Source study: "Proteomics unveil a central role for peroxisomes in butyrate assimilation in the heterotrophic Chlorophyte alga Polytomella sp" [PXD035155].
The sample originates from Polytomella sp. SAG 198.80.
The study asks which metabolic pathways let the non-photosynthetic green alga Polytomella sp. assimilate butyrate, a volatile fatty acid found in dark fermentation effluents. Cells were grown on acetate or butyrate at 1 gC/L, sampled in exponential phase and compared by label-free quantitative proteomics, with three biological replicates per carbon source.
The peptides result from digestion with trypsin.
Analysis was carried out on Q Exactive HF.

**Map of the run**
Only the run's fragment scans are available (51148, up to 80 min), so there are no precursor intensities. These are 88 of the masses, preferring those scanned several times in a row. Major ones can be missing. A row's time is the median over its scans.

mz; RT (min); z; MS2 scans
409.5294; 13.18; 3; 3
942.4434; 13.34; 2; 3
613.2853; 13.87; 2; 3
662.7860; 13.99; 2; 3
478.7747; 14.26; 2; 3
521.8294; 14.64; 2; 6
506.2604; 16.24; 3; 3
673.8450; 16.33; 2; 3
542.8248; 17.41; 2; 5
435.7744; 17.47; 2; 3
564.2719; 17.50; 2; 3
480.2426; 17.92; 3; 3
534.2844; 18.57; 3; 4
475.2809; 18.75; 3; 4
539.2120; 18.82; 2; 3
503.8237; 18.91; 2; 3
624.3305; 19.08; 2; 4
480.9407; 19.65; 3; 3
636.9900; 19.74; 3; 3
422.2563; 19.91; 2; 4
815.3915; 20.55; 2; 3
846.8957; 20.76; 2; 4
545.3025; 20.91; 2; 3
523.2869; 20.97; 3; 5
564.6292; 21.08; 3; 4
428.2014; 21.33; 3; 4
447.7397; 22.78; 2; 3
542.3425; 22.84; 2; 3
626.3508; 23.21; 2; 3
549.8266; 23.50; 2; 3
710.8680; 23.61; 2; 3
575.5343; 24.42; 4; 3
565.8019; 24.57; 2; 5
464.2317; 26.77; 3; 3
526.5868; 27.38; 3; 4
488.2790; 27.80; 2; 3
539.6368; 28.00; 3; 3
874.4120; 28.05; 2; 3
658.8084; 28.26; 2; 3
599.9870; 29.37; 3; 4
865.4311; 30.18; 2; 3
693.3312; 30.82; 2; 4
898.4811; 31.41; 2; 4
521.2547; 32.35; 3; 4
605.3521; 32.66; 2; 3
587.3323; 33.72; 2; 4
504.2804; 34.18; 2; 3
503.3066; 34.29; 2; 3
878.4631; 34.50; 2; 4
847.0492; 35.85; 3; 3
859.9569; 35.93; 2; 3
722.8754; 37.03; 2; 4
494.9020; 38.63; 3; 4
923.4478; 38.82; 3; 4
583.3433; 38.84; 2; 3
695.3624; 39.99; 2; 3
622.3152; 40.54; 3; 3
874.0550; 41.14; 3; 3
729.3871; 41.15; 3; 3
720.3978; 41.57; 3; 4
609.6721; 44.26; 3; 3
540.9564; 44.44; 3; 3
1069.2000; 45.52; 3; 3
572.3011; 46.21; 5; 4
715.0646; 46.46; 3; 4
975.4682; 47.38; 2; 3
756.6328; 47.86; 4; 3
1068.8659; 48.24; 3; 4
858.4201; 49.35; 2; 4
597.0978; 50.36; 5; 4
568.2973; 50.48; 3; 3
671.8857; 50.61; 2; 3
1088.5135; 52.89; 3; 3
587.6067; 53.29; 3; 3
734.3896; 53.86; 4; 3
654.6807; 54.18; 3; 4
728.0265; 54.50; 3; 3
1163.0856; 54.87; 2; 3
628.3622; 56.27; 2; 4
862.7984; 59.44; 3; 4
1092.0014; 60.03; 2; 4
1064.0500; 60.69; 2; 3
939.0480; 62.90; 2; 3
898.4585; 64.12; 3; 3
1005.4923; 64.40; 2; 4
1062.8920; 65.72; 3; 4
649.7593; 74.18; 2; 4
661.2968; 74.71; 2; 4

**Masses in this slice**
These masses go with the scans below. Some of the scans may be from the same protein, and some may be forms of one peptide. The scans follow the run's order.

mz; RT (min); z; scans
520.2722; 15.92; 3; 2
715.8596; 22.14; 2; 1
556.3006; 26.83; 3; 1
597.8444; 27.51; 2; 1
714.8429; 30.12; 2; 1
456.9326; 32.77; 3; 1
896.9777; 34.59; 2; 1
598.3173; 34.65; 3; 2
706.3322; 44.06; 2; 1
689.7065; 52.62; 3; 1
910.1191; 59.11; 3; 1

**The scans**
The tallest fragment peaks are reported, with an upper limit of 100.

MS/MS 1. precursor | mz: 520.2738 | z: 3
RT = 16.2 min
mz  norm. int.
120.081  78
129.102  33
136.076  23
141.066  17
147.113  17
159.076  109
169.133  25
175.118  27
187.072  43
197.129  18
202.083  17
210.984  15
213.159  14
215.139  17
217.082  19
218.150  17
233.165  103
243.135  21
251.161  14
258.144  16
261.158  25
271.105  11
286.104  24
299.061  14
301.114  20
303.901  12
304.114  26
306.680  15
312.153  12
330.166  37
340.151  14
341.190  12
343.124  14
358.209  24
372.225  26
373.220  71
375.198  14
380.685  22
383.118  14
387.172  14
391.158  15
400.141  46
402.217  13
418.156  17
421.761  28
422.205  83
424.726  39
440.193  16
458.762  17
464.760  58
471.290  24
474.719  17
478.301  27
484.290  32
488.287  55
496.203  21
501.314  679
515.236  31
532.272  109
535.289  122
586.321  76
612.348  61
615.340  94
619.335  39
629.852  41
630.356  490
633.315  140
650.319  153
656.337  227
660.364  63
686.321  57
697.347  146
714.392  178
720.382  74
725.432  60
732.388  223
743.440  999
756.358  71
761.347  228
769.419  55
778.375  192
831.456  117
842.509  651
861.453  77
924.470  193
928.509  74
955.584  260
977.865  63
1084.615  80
Ion assignments:
y1-H2O 129.102
y1 147.113
a2 159.076
b2 187.072
internal NS 202.083
internal LV 213.159
internal EL-CO 215.139
internal SE 217.082
internal EL 243.135
y4++ 251.161
internal SSE-H2O 286.104
b3 301.114
internal SSE 304.114
y5-H2O++ 306.680
internal SEL-H2O 312.153
internal SEL 330.166
y6++ 372.225
internal NSSE 418.156
y7++ 421.761
y8++ 478.301
y4-NH3 484.290
y4 501.314
y5-H2O 612.348
y11++ 629.852
y5 630.356
y6-H2O 725.432
y6 743.440
y7 842.509
y8 955.584
Top candidate: DANSSELVLEPTRK
Confidence in the match: almost certain, 99%

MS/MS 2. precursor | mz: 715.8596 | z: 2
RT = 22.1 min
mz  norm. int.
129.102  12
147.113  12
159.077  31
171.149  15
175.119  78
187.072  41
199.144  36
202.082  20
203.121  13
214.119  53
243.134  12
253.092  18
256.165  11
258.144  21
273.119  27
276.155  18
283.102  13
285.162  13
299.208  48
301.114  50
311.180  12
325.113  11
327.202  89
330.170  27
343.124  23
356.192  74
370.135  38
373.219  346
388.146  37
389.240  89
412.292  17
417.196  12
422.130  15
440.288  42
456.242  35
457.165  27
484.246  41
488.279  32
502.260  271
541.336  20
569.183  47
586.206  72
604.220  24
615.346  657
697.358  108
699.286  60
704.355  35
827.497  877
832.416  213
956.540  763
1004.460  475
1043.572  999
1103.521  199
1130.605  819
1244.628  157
Against scan 1, this peptide measures about 128.09 Da lighter. Shared peaks include scan 1's b2 and b3. Shifted by that mass: scan 1's y4 to 373.219 (y3 here), y5 to 502.260 (y4 here), y6 to 615.346 (y5 here), y8 to 827.497 (y7 here).
Ion assignments:
a2 159.077
y1 175.119
b2 187.072
internal NS 202.082
internal EL 243.134
a3 273.119
b3-H2O 283.102
b3 301.114
y3-NH3 356.192
b4-H2O 370.135
y3 373.219
b4 388.146
internal SSEL 417.196
b5-H2O 457.165
y4-H2O 484.246
y4 502.260
b6-H2O 586.206
b6 604.220
y5 615.346
y7 827.497
y8 956.540
y9 1043.572
y10 1130.605
Top candidate: DANSSELVLEPTR
Confidence in the match: almost certain, 99%

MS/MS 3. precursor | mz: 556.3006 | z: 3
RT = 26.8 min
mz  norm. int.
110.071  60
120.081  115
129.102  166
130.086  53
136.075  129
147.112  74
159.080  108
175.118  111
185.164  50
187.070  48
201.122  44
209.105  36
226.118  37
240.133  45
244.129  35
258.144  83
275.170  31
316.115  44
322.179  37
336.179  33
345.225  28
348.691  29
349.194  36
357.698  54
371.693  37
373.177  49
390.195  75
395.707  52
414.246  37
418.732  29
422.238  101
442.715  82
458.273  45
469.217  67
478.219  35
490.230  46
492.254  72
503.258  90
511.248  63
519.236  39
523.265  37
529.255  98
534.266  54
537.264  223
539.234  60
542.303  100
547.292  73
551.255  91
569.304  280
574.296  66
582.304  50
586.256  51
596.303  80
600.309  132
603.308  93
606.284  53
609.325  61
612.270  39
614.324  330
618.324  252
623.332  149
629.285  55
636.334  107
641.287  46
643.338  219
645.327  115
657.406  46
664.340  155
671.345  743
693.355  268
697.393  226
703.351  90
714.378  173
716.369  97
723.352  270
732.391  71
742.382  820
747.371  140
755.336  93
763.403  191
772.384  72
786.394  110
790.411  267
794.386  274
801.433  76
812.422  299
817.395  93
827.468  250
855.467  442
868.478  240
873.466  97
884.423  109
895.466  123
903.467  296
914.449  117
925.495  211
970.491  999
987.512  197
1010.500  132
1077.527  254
Ion assignments:
H immonium 110.071
y1-H2O 129.102
y1-NH3 130.086
Y immonium 136.075
y1 147.112
a3 258.144
y7++ 395.707
b5 551.255
y5 596.303
b6 664.340
y6 693.355
b7 763.403
y7 790.411
Top candidate: DGLQHLVIPPGQTYK selected as M+1
Confidence in the match: highly likely, 90%

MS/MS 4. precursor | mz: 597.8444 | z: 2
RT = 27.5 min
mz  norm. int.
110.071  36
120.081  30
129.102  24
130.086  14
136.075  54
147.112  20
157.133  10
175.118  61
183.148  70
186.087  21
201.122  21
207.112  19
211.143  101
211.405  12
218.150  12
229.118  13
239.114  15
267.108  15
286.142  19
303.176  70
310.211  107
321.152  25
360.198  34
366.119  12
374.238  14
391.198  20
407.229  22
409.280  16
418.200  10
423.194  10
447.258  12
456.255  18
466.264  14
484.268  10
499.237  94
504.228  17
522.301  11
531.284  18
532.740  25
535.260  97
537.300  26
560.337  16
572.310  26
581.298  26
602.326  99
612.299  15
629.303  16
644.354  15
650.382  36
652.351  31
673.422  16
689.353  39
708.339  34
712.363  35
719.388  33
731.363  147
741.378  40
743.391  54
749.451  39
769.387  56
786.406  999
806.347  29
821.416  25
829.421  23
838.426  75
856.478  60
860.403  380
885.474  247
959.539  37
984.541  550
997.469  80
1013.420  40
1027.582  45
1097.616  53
Ion assignments:
y1 175.118
a2 183.148
internal GQ 186.087
internal SL 201.122
b2 211.143
y2 303.176
b3 310.211
y3 360.198
b4 409.280
y5 602.326
internal PSLEGQ 612.299
y6 689.353
y7-NH3 769.387
y7 786.406
y8 885.474
y9 984.541
y10 1097.616
Top candidate: PIVVPSLEGQR
Confidence in the match: almost certain, 99%

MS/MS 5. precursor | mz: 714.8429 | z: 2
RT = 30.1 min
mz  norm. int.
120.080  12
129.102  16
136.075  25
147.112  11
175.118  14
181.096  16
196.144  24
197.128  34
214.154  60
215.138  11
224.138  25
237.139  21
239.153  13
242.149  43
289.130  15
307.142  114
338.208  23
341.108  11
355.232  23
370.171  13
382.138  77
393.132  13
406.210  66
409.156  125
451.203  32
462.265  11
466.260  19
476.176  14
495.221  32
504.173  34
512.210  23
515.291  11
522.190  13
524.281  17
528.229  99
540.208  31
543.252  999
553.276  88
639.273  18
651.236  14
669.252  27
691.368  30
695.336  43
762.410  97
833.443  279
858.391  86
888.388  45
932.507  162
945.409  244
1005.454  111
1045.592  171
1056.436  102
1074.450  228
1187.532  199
Ion assignments:
F immonium 120.080
y1-H2O 129.102
Y immonium 136.075
y1 147.112
a2 214.154
b2-H2O 224.138
b2 242.149
y2-H2O 289.130
y2 307.142
b3-NH3 338.208
b3 355.232
y3 406.210
b4-H2O 466.260
y4 553.276
b7-H2O 695.336
b8-H2O 858.391
y7 888.388
y8 945.409
b9-H2O 1005.454
y9-H2O 1056.436
y9 1074.450
y10 1187.532
Top candidate: QLIEGGDYFVC[+57.0215]K
Confidence in the match: almost certain, 99%

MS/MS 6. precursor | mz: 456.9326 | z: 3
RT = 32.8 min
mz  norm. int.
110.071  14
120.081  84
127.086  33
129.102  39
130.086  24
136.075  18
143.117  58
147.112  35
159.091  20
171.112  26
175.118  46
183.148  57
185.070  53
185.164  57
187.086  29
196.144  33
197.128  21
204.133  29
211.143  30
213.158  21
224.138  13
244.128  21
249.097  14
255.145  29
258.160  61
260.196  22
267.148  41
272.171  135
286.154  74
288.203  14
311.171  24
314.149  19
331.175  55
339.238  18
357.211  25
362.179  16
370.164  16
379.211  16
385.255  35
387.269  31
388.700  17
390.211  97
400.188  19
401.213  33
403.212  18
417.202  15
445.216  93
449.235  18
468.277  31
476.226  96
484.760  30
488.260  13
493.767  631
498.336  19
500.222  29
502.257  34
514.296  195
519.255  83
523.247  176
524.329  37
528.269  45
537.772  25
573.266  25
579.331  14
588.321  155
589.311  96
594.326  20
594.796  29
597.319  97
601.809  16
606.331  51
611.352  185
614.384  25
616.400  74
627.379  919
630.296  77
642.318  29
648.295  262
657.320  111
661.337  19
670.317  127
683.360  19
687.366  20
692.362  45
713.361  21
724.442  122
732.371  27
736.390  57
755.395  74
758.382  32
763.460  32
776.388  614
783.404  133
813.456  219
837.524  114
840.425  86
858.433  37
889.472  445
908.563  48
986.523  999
Ion assignments:
y1-H2O 129.102
y1-NH3 130.086
internal LG-CO 143.117
y1 147.112
W immonium 159.091
internal LG 171.112
internal IP-CO 183.148
a2 185.164
y2 204.133
internal IP 211.143
b2 213.158
internal PLK 339.238
y6++ 388.700
y3 390.211
internal PLKE 468.277
y8-H2O++ 484.760
y8++ 493.767
y4 519.255
internal KEEW 573.266
internal PLKEE 597.319
y5 648.295
y6-H2O 758.382
y6 776.388
internal PLKEEW 783.404
y7 889.472
y8 986.523
Top candidate: VLGIPLKEEWGK
Confidence in the match: almost certain, 99%

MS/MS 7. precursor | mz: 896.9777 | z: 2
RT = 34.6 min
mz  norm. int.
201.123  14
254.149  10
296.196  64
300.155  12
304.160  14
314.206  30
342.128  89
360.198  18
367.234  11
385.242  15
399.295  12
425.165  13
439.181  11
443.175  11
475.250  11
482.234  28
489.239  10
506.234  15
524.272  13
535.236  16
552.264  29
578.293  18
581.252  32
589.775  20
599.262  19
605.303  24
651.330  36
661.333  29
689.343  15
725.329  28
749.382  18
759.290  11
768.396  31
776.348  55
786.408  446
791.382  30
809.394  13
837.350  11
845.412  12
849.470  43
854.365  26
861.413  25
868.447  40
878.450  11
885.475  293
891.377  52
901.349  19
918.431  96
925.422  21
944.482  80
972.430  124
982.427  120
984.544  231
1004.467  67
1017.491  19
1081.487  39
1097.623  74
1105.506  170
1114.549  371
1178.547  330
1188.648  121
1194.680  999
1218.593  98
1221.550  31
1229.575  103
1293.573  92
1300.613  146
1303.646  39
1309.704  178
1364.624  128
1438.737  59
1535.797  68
Relative to scan 4, the neutral mass is about 598.27 Da heavier. Recurring here: scan 4's y3, y6, y7, y8, y9 and y10. Shifted by that mass: scan 4's b2 to 809.394 (b8 here).
Ion assignments:
internal SL 201.123
internal VVP 296.196
internal LEG 300.155
internal PED 342.128
y3 360.198
internal PEDP 439.181
internal TPED 443.175
y4 489.239
internal PEDPI 552.264
b6-H2O 581.252
b6 599.262
internal PEDPIV 651.330
y6 689.343
y14++ 768.396
y7 786.408
b8-H2O 791.382
b8 809.394
y8-NH3 868.447
y8 885.475
y9 984.544
y10 1097.623
y11 1194.680
y12 1309.704
y13 1438.737
y14 1535.797
Top candidate: VGTPEDPIVVPSLEGQR
Confidence in the match: almost certain, 99%

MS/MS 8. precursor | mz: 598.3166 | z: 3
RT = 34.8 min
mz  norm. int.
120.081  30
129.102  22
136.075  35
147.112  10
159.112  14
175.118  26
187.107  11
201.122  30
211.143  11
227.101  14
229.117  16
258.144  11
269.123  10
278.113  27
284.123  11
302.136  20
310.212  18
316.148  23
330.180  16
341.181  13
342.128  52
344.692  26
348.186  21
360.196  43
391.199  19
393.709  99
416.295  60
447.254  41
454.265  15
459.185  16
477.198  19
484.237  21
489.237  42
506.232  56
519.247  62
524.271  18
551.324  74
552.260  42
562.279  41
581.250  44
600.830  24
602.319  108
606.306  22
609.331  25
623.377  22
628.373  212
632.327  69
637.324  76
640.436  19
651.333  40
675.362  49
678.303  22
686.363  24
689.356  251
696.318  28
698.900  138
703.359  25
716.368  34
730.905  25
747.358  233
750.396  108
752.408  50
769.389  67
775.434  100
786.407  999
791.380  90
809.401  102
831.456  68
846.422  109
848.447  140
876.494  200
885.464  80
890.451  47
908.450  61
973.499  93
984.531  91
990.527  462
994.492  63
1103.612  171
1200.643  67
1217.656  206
Same neutral mass as scan 7, in a different charge state and at about the same time. Shared peaks include scan 7's b8, y3, y4, y6, y7, y8 and y9.
Ion assignments:
a2 129.102
y1 175.118
b3 258.144
internal PIV 310.212
internal PED 342.128
y3 360.196
y7++ 393.709
b5 484.237
y4 489.237
internal PEDPI 552.260
b6-H2O 581.250
y5 602.319
internal PEDPIV 651.333
b7-H2O 678.303
y6 689.356
b7 696.318
y7-NH3 769.389
y7 786.407
b8-H2O 791.380
b8 809.401
y8 885.464
b9-H2O 890.451
y9 984.531
Top candidate: VGTPEDPIVVPSLEGQR
Confidence in the match: almost certain, 99%

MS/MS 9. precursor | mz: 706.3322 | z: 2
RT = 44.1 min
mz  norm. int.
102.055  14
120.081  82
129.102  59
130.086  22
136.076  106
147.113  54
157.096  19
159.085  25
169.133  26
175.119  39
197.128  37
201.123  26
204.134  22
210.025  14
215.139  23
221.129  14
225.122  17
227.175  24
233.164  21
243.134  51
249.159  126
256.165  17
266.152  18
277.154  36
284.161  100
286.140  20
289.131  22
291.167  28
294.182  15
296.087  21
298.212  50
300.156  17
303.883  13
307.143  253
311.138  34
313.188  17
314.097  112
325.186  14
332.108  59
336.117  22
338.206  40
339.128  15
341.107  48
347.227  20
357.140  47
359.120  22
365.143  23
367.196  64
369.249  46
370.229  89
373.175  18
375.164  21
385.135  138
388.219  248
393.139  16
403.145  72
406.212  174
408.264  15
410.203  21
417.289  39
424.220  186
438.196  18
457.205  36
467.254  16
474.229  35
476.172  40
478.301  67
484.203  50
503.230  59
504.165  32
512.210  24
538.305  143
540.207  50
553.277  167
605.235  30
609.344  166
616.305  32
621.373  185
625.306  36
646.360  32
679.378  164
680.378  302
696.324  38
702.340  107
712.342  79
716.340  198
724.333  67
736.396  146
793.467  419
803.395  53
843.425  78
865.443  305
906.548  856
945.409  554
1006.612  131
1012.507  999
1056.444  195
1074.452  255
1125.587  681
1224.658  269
Relative to scan 5, this peptide measures about 17.02 Da lighter. Shared peaks include scan 5's y1, y2, y3, y4, y8 and y9. Moved by the same mass: scan 5's b2 to 225.122, b3 to 338.206.
Ion assignments:
E immonium 102.055
F immonium 120.081
y1-H2O 129.102
y1-NH3 130.086
Y immonium 136.076
y1 147.113
a2 197.128
b2 225.122
y2-H2O 289.131
internal IEG 300.156
y2 307.143
internal GDY 336.117
b3 338.206
internal EGGD 359.120
internal GGDY 393.139
y3 406.212
internal YFV 410.203
y4 553.277
b7 696.324
y5 716.340
y8 945.409
y9-H2O 1056.444
y9 1074.452
Top candidate: [-17.0265]-QLIEGGDYFVC[+57.0215]K
Confidence in the match: almost certain, 99%

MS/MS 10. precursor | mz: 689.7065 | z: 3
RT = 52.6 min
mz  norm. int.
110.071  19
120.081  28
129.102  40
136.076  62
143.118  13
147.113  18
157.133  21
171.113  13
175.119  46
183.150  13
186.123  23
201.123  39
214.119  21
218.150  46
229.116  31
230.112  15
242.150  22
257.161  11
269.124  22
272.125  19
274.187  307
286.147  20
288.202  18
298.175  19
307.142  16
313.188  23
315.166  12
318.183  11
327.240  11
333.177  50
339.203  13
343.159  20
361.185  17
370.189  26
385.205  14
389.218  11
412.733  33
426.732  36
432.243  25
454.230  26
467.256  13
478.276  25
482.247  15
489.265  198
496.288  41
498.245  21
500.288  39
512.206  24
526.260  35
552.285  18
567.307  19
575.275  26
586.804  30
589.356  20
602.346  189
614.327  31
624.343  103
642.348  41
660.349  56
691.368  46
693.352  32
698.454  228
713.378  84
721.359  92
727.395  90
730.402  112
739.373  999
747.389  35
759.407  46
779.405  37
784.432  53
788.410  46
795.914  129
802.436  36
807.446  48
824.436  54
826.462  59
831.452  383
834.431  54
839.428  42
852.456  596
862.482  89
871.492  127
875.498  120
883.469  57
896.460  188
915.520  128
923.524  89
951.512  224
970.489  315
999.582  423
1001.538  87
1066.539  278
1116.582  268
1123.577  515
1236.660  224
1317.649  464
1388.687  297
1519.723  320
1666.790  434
Ion assignments:
y1-H2O 129.102
internal GL-CO 143.118
y1 147.113
internal GL 171.113
y2-NH3 201.123
y2 218.150
internal DL 229.116
internal TQ 230.112
internal IQ 242.150
b2-NH3 269.124
internal VDG 272.125
b2 286.147
y3-H2O 315.166
y3 333.177
internal PIQ 339.203
internal GVDA 343.159
b6-H2O++ 361.185
b6++ 370.189
internal LVDG 385.205
b7++ 426.732
y4 432.243
internal PIQD 454.230
b8-H2O++ 467.256
b4-H2O 478.276
y5 489.265
b4 496.288
internal PIQDL 567.307
y6 602.346
b5 624.343
b12-H2O++ 660.349
y7-NH3 713.378
b6-H2O 721.359
y7 730.402
b6 739.373
y8 831.452
b7-H2O 834.431
b7 852.456
a8 923.524
b8 951.512
b9 1066.539
y11 1116.582
b10 1123.577
b11 1236.660
Top candidate: ERPIQDLVDGLTQLGVDAK
Confidence in the match: almost certain, 99%

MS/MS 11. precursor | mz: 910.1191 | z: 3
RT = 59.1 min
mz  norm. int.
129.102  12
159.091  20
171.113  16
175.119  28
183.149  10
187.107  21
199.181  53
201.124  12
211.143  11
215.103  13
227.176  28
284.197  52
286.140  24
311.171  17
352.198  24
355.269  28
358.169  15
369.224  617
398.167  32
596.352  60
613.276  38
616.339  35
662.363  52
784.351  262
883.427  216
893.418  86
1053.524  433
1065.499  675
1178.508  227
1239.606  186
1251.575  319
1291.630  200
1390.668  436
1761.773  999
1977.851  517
Ion assignments:
W immonium 159.091
internal IG 171.113
y1 175.119
a2 199.181
internal VT 201.124
b2 227.176
b3 284.197
internal VGE 286.140
y3-NH3 352.198
y3 369.224
y7 784.351
y8 883.427
y10 1053.524
y19++ 1065.499
b11 1178.508
y11 1239.606
y23++ 1251.575
b13 1390.668
Top candidate: IIGVTDPEDDTIVVWGLVGENDPPR plus a sodium ion in place of a proton (+21.982 Da), site not determined
Confidence in the match: about even, 40%

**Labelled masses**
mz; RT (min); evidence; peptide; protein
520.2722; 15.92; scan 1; DANSSELVLEPTRK; Uncharacterized protein (A0A6U0WT60)
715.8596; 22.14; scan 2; DANSSELVLEPTR; Uncharacterized protein (A0A6U0WT60)
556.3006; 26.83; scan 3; DGLQHLVIPPGQTYK selected as M+1; 3-phosphoshikimate 1-carboxyvinyltransferase (A0A7S0YHR7)
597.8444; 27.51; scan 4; PIVVPSLEGQR; Uncharacterized protein (A0A6U0WT60)
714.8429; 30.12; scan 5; QLIEGGDYFVC[+57.0215]K; Uncharacterized protein (A0A6U0WT60)
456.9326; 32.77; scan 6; VLGIPLKEEWGK; 3-phosphoshikimate 1-carboxyvinyltransferase (A0A7S0YHR7)
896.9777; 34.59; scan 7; VGTPEDPIVVPSLEGQR; Uncharacterized protein (A0A6U0WT60)
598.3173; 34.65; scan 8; VGTPEDPIVVPSLEGQR; Uncharacterized protein (A0A6U0WT60)
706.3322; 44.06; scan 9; [-17.0265]-QLIEGGDYFVC[+57.0215]K; Uncharacterized protein (A0A6U0WT60)
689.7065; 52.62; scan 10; ERPIQDLVDGLTQLGVDAK; 3-phosphoshikimate 1-carboxyvinyltransferase (A0A7S0YHR7)
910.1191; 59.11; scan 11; IIGVTDPEDDTIVVWGLVGENDPPR plus a sodium ion in place of a proton (+21.982 Da), site not determined (only a guess); Uncharacterized protein (A0A6U0WT60), if the peptide is right

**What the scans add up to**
- Scans 1, 2, 4, 5, 7, 8 and 9: 5 peptides of Uncharacterized protein (PPAR00522_LOCUS13487, A0A6U0WT60, Polytomella parva). These scans cover residues 52-65, 86-102 and 128-139 of its 164 residues. Scan 11 may belong here too.
- Scans 3, 6 and 10: 3 peptides of 3-phosphoshikimate 1-carboxyvinyltransferase (PPAR00522_LOCUS12681, A0A7S0YHR7, Polytomella parva). These scans cover residues 110-121, 174-192 and 274-288 of its 492 residues.